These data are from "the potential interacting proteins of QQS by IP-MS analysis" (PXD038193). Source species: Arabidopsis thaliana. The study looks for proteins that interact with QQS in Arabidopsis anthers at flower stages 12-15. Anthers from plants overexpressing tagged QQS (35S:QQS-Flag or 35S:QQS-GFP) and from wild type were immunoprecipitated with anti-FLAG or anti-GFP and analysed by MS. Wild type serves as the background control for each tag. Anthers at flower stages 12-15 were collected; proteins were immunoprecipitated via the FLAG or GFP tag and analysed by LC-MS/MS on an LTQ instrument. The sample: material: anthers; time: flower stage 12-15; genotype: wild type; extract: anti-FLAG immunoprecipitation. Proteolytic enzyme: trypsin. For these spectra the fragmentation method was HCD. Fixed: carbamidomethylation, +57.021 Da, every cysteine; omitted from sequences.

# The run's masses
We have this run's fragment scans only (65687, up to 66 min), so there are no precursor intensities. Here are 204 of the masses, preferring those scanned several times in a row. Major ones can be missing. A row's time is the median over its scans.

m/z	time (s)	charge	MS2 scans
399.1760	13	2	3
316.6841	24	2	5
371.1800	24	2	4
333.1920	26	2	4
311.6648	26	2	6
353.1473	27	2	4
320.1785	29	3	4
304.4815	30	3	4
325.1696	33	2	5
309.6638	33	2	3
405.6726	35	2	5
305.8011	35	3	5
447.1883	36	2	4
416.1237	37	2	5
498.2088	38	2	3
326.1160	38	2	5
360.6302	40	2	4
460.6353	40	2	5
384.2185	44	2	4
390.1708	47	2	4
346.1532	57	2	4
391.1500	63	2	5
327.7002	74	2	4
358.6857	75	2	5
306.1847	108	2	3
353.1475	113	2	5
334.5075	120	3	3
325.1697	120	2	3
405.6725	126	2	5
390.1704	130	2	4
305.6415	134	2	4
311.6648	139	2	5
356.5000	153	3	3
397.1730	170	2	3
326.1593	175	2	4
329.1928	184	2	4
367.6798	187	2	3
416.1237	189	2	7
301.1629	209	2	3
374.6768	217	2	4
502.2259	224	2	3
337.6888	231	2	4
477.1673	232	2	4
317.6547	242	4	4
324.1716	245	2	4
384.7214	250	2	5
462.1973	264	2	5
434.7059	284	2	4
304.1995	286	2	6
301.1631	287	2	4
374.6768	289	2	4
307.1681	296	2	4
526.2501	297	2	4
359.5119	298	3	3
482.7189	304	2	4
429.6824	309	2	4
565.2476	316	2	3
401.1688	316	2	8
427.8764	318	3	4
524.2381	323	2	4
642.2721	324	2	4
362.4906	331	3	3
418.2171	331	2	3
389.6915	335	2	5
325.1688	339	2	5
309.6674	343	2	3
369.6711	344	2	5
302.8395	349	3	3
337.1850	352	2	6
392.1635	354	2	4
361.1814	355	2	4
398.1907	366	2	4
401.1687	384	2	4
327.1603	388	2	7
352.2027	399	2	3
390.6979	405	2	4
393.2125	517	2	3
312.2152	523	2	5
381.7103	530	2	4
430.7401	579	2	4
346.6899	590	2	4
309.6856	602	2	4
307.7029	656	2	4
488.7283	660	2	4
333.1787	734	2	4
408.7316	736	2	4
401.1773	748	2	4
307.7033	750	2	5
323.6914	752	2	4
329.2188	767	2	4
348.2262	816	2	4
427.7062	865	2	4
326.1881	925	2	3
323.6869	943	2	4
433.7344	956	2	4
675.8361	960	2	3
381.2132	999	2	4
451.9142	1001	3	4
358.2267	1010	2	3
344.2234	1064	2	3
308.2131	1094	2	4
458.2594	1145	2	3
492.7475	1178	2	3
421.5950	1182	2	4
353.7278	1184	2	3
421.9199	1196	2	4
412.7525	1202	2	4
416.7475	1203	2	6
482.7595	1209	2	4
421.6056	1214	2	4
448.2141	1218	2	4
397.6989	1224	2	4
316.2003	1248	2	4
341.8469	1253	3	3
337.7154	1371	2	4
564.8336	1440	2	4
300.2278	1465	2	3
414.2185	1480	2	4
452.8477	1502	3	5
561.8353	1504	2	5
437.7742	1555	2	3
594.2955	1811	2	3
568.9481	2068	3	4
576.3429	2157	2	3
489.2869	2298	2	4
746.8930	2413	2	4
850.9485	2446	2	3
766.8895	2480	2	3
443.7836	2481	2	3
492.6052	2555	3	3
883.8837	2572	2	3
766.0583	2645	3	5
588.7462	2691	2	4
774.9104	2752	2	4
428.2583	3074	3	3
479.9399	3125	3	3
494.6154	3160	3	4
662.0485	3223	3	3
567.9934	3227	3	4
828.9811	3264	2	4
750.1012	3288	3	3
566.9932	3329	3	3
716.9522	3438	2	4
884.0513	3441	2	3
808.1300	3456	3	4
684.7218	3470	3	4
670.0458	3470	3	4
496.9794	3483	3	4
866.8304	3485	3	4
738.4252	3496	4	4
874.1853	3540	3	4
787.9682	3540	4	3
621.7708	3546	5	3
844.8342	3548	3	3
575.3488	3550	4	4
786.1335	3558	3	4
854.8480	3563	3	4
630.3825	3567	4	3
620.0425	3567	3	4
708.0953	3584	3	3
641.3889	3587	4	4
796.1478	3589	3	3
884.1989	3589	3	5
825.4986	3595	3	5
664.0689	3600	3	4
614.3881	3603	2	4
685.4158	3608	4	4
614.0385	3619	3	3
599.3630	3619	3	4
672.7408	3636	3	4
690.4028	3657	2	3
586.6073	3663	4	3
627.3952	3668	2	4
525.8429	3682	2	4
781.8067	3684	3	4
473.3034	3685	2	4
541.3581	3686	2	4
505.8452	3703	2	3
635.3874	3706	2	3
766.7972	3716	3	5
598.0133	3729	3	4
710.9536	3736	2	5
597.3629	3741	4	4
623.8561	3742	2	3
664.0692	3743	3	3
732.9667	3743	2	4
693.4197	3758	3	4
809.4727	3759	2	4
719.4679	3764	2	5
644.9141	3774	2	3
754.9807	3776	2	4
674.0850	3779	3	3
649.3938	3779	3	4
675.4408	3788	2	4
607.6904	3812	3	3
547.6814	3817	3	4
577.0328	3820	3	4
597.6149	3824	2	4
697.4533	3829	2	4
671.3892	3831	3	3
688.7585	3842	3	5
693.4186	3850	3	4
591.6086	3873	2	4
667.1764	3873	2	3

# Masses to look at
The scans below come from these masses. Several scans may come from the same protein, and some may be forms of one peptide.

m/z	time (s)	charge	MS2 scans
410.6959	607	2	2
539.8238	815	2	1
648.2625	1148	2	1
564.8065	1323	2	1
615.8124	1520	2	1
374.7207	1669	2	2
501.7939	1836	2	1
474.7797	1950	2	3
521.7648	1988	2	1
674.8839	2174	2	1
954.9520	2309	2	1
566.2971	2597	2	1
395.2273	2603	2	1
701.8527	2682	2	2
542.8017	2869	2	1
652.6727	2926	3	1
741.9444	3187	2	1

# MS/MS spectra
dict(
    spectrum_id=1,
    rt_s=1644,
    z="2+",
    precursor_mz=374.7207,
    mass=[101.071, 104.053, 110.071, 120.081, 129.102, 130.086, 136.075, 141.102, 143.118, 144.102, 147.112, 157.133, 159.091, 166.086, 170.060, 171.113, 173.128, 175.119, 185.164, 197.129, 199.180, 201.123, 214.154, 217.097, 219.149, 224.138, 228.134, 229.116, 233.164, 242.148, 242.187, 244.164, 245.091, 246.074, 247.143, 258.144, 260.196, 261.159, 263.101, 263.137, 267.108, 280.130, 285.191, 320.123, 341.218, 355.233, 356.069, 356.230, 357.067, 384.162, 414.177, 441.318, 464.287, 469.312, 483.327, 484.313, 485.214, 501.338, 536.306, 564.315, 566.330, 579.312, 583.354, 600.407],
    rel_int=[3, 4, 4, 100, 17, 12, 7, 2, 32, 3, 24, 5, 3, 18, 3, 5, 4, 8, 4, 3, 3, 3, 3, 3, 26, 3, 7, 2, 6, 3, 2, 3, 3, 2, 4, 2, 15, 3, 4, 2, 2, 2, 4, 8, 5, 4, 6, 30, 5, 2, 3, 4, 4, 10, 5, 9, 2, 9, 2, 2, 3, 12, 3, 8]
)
Hits:
1) KGVAINF (confidence 90%)
From: Eukaryotic initiation factor 4A-1 (EIF4A1, P41376) (or a close relative)
Fragment matches:
- 120.081: Imm-F
- 166.086: y1
- 228.134: internal-GVA
- 263.101: y2-NH3
- 280.130: y2
- 285.191: b3
- 341.218: internal-GVAI
- 356.230: b4
- 441.318: a5
- 469.312: b5
- 566.330: b6-NH3
- 583.354: b6

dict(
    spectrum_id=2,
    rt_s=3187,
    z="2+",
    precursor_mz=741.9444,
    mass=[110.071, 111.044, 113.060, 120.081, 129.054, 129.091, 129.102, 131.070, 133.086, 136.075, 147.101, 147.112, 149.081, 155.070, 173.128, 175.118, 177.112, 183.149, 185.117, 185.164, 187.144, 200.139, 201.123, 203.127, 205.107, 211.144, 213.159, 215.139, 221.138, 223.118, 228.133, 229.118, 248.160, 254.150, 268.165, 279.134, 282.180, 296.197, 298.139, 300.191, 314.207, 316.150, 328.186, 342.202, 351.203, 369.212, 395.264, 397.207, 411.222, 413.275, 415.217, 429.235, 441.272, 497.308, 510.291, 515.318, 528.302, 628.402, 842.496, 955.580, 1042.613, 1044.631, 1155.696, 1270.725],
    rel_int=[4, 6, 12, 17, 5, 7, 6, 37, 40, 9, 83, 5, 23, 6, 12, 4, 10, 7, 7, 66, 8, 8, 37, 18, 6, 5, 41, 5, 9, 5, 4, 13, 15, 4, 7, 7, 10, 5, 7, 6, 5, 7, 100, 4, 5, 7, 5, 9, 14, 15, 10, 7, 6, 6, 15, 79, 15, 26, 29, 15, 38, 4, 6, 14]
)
Hits:
1) VLDISLVDLPGITK (confidence 99%)
From: Dynamin-related protein 3B (DRP3B, Q8LFT2)
Fragment matches:
- 129.102: y1-H2O
- 147.112: y1
- 173.128: internal-IS-CO
- 183.149: internal-LP-CO
- 185.164: a2
- 187.144: internal-IT-CO
- 201.123: internal-IS
- 211.144: internal-LP
- 213.159: b2
- 215.139: internal-IT
- 229.118: internal-LD
- 248.160: y2
- 268.165: internal-LPG
- 296.197: internal-ISL-H2O
- 298.139: internal-DIS-H2O
- 300.191: a3
- 314.207: internal-ISL
- 316.150: internal-DIS
- 328.186: b3
- 342.202: internal-LDI
- 369.212: internal-PGIT
- 413.275: a4
- 415.217: internal-SLVD
- 429.235: internal-LDIS
- 441.272: b4
- 497.308: y5-H2O
- 510.291: b5-H2O
- 515.318: y5
- 528.302: b5
- 628.402: y6
- 842.496: y8
- 955.580: y9
- 1042.613: y10
- 1155.696: y11
- 1270.725: y12

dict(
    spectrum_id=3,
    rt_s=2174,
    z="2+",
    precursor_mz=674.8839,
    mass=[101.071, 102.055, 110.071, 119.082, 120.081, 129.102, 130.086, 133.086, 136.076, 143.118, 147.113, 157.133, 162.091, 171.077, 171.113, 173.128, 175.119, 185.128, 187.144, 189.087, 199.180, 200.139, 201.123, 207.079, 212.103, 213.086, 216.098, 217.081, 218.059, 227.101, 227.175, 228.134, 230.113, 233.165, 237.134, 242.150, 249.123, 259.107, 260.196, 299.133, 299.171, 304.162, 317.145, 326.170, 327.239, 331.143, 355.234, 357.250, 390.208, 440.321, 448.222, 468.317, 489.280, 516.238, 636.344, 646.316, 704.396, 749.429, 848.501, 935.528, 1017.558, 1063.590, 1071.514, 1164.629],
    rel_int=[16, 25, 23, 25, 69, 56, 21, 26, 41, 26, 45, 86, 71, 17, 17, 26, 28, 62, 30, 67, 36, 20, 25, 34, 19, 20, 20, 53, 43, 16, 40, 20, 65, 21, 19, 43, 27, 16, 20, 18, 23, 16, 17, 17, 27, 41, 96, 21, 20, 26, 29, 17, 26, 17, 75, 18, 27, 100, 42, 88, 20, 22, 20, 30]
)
Hits:
1) AITQSVIFVNTR (confidence 99%)
From: Eukaryotic initiation factor 4A-1 (EIF4A1, P41376) (or a close relative)
Fragment matches:
- 101.071: Imm-Q
- 120.081: Imm-F
- 157.133: a2
- 175.119: y1
- 185.128: b2
- 299.133: internal-TQS-H2O
- 317.145: internal-TQS
- 390.208: y3
- 489.280: y4
- 636.344: y5
- 749.429: y6
- 848.501: y7
- 935.528: y8
- 1063.590: y9
- 1164.629: y10

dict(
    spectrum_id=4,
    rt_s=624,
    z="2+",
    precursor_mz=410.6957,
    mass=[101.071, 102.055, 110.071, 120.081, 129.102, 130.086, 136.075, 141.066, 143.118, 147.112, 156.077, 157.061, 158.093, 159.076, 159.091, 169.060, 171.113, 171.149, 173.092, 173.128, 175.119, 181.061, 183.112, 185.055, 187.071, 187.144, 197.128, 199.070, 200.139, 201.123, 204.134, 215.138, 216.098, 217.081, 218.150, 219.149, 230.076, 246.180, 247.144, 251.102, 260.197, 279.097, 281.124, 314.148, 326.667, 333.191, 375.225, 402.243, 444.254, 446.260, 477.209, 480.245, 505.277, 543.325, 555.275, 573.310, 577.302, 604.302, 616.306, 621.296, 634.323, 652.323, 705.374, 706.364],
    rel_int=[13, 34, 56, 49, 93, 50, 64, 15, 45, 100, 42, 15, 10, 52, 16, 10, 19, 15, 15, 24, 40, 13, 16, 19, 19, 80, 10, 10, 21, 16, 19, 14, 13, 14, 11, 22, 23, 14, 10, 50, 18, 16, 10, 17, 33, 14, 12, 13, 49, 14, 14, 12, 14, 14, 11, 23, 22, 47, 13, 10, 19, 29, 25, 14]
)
Hits:
1) EGGMDAIK (confidence 90%)
From: 3-methyl-2-oxobutanoate hydroxymethyltransferase 1, mitochondrial (KPHMT1, O82357) (or a close relative)
Fragment matches:
- 102.055: a1
- 129.102: y1-H2O
- 130.086: y1-NH3
- 147.112: y1
- 159.076: a2
- 169.060: b2-H2O
- 187.071: b2
- 216.098: a3
- 260.197: y2
- 446.260: y4
- 577.302: y5
- 616.306: y6-H2O
- 634.323: y6

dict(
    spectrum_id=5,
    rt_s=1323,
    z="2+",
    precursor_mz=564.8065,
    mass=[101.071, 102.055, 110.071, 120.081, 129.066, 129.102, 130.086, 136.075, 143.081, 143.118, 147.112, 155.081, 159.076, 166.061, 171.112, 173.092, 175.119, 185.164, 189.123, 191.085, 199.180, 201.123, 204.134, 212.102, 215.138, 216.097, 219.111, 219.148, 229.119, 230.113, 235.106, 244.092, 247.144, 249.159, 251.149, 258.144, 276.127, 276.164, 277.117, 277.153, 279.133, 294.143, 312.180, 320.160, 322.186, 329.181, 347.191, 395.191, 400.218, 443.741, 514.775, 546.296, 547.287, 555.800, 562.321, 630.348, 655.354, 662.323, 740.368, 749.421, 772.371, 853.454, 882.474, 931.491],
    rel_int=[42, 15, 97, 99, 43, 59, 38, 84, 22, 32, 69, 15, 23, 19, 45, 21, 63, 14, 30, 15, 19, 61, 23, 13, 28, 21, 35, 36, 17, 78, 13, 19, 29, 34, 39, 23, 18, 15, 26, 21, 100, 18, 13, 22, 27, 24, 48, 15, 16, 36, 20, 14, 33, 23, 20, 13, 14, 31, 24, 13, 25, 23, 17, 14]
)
Hits:
1) ELHNVFIEK (confidence 99%)
From: Dynamin-related protein 3B (DRP3B, Q8LFT2)
Fragment matches:
- 102.055: a1
- 110.071: Imm-H
- 120.081: Imm-F
- 129.102: y1-H2O
- 130.086: y1-NH3
- 147.112: y1
- 215.138: a2
- 258.144: y2-H2O
- 443.741: y7^2+
- 555.800: p-H2O^2+
- 740.368: b6
- 749.421: y6
- 853.454: b7

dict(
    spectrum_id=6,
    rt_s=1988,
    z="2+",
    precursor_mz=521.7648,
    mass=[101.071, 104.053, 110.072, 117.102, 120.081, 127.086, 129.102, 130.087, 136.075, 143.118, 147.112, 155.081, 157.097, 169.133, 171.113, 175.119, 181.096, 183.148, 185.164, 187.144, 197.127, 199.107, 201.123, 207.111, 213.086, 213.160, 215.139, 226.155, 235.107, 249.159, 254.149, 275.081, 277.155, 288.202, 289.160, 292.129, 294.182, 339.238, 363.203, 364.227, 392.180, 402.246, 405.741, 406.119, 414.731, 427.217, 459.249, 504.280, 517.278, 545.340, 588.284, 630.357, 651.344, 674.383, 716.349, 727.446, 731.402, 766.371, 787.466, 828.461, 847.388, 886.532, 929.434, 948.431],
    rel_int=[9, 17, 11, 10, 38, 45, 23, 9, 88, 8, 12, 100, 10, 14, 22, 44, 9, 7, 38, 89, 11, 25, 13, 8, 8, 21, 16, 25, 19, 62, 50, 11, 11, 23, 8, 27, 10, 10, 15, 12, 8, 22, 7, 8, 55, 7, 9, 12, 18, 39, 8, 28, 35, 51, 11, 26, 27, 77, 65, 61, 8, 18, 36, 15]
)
Hits:
1) IYDFSEIR (confidence 99%)
From: Dynamin-related protein 3B (DRP3B, Q8LFT2)
Fragment matches:
- 120.081: Imm-F
- 136.075: Imm-Y
- 175.119: y1
- 249.159: a2
- 277.155: b2
- 288.202: y2
- 392.180: b3
- 504.280: y4
- 651.344: y5
- 766.371: y6
- 929.434: y7
Looks chimeric with: GPVLESIVAR, 2+, precursor 520.81. Ions: b2 155.081, b3 254.149, y5 545.340, y6 674.383, y7 787.466, y8 886.532

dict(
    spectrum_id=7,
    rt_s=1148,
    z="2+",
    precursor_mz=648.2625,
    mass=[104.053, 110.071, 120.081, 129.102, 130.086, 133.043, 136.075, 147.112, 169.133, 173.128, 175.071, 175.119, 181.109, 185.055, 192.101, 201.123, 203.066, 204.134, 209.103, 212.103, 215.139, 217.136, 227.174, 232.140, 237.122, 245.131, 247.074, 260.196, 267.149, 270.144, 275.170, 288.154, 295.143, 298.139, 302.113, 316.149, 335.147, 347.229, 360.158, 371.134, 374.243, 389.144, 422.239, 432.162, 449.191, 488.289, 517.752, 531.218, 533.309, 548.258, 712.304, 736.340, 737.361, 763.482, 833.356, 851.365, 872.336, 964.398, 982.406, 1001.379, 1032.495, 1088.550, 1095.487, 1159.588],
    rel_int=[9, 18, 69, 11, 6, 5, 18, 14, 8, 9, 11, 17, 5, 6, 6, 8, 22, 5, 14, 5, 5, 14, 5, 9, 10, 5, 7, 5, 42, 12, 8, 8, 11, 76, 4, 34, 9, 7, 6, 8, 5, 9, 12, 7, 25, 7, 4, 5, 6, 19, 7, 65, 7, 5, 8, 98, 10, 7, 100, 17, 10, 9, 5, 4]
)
Hits:
1) FFECCQNYK (confidence 99%)
From: Multiple inositol polyphosphate phosphatase 1 (AT9943_LOCUS815, A0A7G2DS08)
Fragment matches:
- 120.081: Imm-F
- 129.102: y1-H2O
- 130.086: y1-NH3
- 133.043: Imm-C(cam)
- 136.075: Imm-Y
- 147.112: y1
- 267.149: a2
- 295.143: b2
- 712.304: y5
- 872.336: y6
- 1001.379: y7

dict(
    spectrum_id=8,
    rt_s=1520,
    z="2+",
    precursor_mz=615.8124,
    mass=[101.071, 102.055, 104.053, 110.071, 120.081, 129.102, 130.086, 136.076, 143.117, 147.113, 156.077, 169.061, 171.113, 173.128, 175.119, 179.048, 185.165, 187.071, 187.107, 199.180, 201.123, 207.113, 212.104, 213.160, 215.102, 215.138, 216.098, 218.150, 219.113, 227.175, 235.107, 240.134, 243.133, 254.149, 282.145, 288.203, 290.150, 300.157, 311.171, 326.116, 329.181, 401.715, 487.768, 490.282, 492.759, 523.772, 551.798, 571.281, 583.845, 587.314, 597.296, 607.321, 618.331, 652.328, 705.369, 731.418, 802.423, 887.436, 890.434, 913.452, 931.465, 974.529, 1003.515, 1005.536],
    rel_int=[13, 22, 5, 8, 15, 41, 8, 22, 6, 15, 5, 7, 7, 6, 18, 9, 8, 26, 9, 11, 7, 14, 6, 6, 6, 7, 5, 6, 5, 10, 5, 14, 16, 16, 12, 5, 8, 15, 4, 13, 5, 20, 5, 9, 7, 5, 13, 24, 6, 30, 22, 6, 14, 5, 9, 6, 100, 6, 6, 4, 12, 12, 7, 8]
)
Hits:
1) EGLEPSQAMIR (confidence 99%)
From: Dynamin-related protein 3B (DRP3B, Q8LFT2)
Fragment matches:
- 101.071: Imm-Q
- 102.055: a1
- 104.053: Imm-M
- 169.061: b2-H2O
- 175.119: y1
- 187.071: b2
- 282.145: b3-H2O
- 288.203: y2
- 300.157: b3
- 401.715: y7^2+
- 490.282: y4
- 705.369: y6
- 802.423: y7
- 913.452: y8-H2O
- 931.465: y8

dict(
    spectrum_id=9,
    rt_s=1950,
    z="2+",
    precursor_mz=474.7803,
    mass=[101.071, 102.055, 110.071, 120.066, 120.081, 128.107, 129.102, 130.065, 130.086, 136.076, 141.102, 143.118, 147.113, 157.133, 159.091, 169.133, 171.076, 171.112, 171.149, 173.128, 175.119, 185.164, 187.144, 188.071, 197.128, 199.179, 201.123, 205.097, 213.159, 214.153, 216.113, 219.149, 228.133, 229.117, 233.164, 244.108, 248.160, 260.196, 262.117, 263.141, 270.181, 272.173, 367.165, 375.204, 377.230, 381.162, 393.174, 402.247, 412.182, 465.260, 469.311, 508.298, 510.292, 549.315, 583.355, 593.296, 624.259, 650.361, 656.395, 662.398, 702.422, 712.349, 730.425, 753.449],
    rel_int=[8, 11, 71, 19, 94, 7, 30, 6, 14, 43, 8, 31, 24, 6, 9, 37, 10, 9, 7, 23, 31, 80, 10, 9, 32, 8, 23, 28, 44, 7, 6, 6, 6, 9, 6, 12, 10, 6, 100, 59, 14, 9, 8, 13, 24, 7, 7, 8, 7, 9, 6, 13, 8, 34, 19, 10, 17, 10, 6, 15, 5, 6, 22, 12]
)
Hits:
1) KGVAINFVT (confidence 75%)
From: Eukaryotic initiation factor 4A-1 (EIF4A1, P41376) (or a close relative), if the peptide is right
Fragment matches:
- 102.055: y1-H2O
- 120.066: y1
- 120.081: Imm-F
- 201.123: y2-H2O
- 469.311: b5
- 583.355: b6
- 730.425: b7

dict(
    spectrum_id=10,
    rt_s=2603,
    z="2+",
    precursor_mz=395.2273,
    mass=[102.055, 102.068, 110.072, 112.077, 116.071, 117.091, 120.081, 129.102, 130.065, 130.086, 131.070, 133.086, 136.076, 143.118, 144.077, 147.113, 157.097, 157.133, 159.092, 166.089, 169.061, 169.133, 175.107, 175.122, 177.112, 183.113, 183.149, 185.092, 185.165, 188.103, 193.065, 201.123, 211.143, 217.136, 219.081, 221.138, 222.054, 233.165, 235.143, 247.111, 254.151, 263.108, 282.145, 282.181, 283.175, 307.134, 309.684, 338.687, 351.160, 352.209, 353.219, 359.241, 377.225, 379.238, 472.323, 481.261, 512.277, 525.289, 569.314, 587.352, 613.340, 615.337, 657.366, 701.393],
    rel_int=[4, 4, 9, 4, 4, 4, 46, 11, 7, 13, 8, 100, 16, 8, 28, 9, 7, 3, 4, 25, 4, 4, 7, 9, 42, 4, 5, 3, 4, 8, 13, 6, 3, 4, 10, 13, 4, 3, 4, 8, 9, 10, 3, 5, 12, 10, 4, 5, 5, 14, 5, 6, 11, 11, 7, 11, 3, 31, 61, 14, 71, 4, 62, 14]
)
Hits:
1) TTDLLAR (confidence 55%)
From: Eukaryotic initiation factor 4A-1 (EIF4A1, P41376) (or a close relative), if the peptide is right
Fragment matches:
- 175.107: a2
- 175.122: y1
- 185.092: b2-H2O
- 359.241: y3
- 472.323: y4
- 587.352: y5
- 615.337: b6

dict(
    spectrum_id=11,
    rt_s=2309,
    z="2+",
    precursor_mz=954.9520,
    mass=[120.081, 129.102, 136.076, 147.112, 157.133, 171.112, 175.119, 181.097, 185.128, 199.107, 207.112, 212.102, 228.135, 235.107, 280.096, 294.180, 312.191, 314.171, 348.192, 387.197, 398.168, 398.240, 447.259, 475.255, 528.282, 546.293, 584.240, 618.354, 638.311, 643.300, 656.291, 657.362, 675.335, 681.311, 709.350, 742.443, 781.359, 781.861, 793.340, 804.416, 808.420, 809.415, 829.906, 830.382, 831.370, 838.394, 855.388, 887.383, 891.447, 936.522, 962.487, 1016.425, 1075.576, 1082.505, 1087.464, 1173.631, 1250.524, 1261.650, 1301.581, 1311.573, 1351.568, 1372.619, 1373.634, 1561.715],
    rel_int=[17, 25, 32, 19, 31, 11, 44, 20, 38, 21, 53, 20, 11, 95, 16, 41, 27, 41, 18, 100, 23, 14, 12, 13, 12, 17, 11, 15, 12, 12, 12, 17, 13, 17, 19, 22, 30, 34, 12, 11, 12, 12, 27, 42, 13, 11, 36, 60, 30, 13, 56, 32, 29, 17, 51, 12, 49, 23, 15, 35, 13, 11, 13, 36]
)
Hits:
1) AYLPTLYAEGPSGSDPDR (confidence 90%)
Fragment matches:
- 136.076: Imm-Y
- 175.119: y1
- 207.112: a2
- 235.107: b2
- 294.180: internal-LPT-H2O
- 312.191: internal-LPT
- 348.192: b3
- 387.197: y3
- 475.255: internal-YLPT
- 528.282: b5-H2O
- 546.293: b5
- 675.335: internal-PTLYAE
- 781.359: y15^2+
- 781.861: y15^2+ 13C
- 887.383: y9
- 1016.425: y10
- 1087.464: y11
- 1250.524: y12
- 1561.715: y15

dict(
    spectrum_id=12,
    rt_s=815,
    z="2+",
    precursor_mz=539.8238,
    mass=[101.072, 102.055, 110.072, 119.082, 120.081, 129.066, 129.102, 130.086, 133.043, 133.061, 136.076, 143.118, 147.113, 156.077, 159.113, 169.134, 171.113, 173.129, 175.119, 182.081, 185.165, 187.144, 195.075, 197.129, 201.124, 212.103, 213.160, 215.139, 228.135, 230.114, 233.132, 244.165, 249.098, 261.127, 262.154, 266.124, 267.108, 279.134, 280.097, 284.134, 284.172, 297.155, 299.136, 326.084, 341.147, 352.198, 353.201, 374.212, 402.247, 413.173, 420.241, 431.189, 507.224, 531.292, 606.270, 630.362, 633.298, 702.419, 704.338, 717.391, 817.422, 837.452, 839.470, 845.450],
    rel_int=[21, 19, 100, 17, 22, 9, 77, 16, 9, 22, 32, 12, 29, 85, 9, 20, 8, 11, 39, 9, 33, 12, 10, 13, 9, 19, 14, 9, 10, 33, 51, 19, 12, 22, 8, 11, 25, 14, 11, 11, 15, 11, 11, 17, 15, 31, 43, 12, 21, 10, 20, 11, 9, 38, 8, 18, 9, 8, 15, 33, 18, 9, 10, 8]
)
Hits:
1) KLNQVLVQH (confidence 60%)
From: Dynamin-related protein 3B (DRP3B, Q8LFT2), if the peptide is right
Fragment matches:
- 101.072: Imm-Q
- 110.072: Imm-H
- 156.077: y1
- 266.124: y2-H2O
- 267.108: y2-NH3
- 284.134: y2
- 837.452: y7

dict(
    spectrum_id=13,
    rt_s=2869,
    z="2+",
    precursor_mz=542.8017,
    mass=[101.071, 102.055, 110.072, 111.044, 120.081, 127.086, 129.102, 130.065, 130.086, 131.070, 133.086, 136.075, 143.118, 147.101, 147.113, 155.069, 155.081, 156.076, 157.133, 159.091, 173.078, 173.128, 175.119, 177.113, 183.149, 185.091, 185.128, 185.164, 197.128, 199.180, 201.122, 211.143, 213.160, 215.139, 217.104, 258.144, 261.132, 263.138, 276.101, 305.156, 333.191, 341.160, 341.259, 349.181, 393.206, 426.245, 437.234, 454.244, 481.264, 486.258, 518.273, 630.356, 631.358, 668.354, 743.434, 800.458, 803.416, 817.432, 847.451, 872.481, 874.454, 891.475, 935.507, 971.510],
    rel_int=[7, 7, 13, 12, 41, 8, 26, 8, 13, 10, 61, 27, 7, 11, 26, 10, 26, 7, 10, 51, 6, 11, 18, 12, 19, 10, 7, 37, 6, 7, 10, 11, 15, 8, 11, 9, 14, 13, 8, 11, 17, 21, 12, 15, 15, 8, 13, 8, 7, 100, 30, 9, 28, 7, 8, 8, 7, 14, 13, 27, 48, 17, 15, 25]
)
Hits:
1) IPGWLGQWK (confidence 99%)
From: Multiple inositol polyphosphate phosphatase 1 (AT9943_LOCUS815, A0A7G2DS08)
Fragment matches:
- 101.071: Imm-Q
- 129.102: y1-H2O
- 130.086: y1-NH3
- 147.113: y1
- 159.091: Imm-W
- 183.149: a2
- 211.143: b2
- 333.191: y2
- 341.160: internal-PGW
- 454.244: b4
- 486.258: y8^2+
- 518.273: y4
- 631.358: y5
- 817.432: y6
- 874.454: y7
- 971.510: y8

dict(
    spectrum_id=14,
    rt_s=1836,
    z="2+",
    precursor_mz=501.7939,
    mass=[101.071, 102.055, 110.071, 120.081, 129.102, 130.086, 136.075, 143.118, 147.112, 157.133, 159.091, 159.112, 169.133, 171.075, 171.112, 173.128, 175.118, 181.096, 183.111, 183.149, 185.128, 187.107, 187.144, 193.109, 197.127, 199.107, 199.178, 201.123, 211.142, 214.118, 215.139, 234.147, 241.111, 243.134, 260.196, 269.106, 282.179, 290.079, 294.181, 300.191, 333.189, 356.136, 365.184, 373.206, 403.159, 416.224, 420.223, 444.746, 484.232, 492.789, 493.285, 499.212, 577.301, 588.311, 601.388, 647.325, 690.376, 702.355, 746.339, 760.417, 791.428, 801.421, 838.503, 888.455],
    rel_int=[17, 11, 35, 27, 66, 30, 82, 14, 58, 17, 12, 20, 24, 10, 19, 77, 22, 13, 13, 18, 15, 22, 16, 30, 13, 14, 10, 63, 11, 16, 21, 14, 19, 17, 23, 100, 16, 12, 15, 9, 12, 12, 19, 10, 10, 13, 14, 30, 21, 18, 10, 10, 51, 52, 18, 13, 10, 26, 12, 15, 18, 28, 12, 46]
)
Hits:
1) QSSVDLILK (confidence 50%)
From: glucose-6-phosphate 1-epimerase (At3g01590, Q9SS96), if the peptide is right
Fragment matches:
- 101.071: a1
- 129.102: y1-H2O
- 130.086: y1-NH3
- 147.112: y1
- 260.196: y2
- 492.789: p-H2O^2+
- 493.285: p-NH3^2+
- 499.212: b5-H2O
- 601.388: y5

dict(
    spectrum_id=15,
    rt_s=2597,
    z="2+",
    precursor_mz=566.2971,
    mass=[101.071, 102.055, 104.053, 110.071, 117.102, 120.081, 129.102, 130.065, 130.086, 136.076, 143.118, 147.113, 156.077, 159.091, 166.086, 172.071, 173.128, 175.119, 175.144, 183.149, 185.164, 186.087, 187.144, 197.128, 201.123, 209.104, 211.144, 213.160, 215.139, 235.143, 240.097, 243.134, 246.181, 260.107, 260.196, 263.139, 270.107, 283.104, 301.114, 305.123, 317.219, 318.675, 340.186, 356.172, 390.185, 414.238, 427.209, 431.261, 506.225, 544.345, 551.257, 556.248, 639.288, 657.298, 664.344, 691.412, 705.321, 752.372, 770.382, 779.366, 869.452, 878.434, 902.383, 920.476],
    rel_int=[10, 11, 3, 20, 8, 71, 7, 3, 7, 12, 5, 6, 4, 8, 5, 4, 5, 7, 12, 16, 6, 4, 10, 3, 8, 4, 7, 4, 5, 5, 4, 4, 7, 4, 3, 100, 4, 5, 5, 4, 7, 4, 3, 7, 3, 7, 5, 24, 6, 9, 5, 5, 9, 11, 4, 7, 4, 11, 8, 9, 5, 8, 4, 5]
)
Hits:
1) FAHAETIVPF (confidence 99%)
From: Multiple inositol polyphosphate phosphatase 1 (AT9943_LOCUS815, A0A7G2DS08)
Fragment matches:
- 102.055: Imm-E
- 110.071: Imm-H
- 120.081: Imm-F
- 166.086: y1
- 185.164: internal-IV-CO
- 187.144: internal-TI-CO
- 197.128: internal-VP
- 209.104: internal-AH
- 213.160: internal-IV
- 215.139: internal-TI
- 263.139: y2
- 356.172: b3
- 427.209: b4
- 556.248: b5
- 639.288: b6-H2O
- 657.298: b6
- 752.372: b7-H2O
- 770.382: b7
- 869.452: b8

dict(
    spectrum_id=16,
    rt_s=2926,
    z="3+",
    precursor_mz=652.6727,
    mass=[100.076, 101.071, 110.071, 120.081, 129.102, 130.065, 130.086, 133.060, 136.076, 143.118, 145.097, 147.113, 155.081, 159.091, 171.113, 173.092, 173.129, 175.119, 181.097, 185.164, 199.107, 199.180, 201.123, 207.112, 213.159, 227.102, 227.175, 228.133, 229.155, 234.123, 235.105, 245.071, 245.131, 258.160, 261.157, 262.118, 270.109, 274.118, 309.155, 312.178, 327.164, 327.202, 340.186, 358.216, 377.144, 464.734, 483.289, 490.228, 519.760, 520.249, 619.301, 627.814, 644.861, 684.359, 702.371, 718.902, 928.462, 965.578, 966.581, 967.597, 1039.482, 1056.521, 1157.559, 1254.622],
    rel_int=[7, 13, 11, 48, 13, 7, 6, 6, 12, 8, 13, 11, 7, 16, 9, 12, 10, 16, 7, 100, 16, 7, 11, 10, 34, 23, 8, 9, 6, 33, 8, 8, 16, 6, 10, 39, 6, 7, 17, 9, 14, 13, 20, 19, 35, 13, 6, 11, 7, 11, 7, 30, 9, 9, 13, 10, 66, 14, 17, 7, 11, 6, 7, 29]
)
Hits:
1) VINFDLPTQPENYLHR (confidence 99%)
From: Eukaryotic initiation factor 4A-1 (EIF4A1, P41376) (or a close relative)
Fragment matches:
- 101.071: Imm-Q
- 110.071: Imm-H
- 120.081: Imm-F
- 136.076: Imm-Y
- 171.113: internal-PT-CO
- 175.119: y1
- 181.097: internal-PT-H2O
- 185.164: a2
- 199.107: internal-PT
- 213.159: b2
- 227.102: internal-PE
- 228.133: internal-IN
- 234.123: internal-NF-CO
- 262.118: internal-NF
- 309.155: internal-PTQ-H2O
- 312.178: y2
- 327.164: internal-PTQ
- 327.202: b3
- 377.144: internal-NFD
- 464.734: y7^2+
- 490.228: internal-INFD
- 519.760: y8-H2O^2+
- 520.249: y8-NH3^2+
- 619.301: y10-NH3^2+
- 627.814: y10^2+
- 684.359: y11^2+
- 928.462: y7
- 1056.521: y8
- 1157.559: y9

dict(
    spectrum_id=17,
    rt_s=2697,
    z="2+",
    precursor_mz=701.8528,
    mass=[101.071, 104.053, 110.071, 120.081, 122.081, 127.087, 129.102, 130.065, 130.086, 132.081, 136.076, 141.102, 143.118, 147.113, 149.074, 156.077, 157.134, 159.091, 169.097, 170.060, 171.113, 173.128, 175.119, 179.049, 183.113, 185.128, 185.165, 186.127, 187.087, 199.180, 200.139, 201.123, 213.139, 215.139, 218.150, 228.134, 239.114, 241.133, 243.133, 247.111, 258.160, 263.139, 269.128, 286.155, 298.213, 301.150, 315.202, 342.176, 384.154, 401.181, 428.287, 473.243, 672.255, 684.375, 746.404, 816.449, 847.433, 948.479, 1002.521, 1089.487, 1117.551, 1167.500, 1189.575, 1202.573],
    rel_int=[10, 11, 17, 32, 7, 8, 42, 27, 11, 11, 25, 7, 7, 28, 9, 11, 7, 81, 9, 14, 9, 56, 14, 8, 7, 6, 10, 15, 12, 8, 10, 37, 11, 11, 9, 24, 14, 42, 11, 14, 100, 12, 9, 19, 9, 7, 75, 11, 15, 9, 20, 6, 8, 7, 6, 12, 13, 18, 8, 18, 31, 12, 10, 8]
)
Hits:
1) WVDWDSSVLPAK (confidence 99%)
From: MtN19-like protein (Q9FLS7)
Fragment matches:
- 129.102: y1-H2O
- 130.086: y1-NH3
- 147.113: y1
- 159.091: Imm-W
- 200.139: y2-H2O
- 201.123: y2-NH3
- 218.150: y2
- 258.160: a2
- 286.155: b2
- 315.202: y3
- 401.181: b3
- 428.287: y4
- 816.449: y8
- 1002.521: y9
- 1117.551: y10

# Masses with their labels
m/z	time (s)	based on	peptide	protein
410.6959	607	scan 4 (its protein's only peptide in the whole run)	EGGMDAIK	KPHMT1 (or a close relative) (rests on one peptide)
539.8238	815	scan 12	KLNQVLVQH (uncertain)	DRP3B, if the peptide is right
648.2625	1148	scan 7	FFECCQNYK	Multiple inositol polyphosphate phosphatase 1 (A0A7G2DS08)
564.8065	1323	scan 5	ELHNVFIEK	DRP3B
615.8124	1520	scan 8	EGLEPSQAMIR	DRP3B
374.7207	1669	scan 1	KGVAINF	EIF4A1 (or a close relative)
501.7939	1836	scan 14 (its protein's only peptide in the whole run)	QSSVDLILK (uncertain)	glucose-6-phosphate 1-epimerase (Q9SS96), if the peptide is right (rests on one peptide)
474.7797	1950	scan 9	KGVAINFVT (uncertain)	EIF4A1 (or a close relative), if the peptide is right
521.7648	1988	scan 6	IYDFSEIR	DRP3B
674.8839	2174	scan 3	AITQSVIFVNTR	EIF4A1 (or a close relative)
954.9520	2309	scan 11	AYLPTLYAEGPSGSDPDR	-
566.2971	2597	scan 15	FAHAETIVPF	Multiple inositol polyphosphate phosphatase 1 (A0A7G2DS08)
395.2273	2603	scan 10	TTDLLAR (uncertain)	EIF4A1 (or a close relative), if the peptide is right
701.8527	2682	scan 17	WVDWDSSVLPAK	MtN19-like protein (Q9FLS7)
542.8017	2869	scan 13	IPGWLGQWK	Multiple inositol polyphosphate phosphatase 1 (A0A7G2DS08)
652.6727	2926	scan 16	VINFDLPTQPENYLHR	EIF4A1 (or a close relative)
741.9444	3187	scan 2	VLDISLVDLPGITK	DRP3B

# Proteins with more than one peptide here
- Scans 1, 3 and 16: 3 peptides of Eukaryotic initiation factor 4A-1 (EIF4A1, P41376). These scans cover residues 277-288, 350-365 and 375-381 of its 412 residues. Each could also come from a close relative. Scans 9 and 10 may belong here too.
- Scans 2, 5, 6 and 8: 4 peptides of Dynamin-related protein 3B (DRP3B, Q8LFT2). These scans cover residues 112-119, 150-163, 487-497 and 691-699 of its 780 residues. Scan 12 may belong here too.
- Scans 7, 13 and 15: 3 peptides of Multiple inositol polyphosphate phosphatase 1 (AT9943_LOCUS815, A0A7G2DS08). These scans cover residues 103-111, 206-214 and 341-350 of its 487 residues.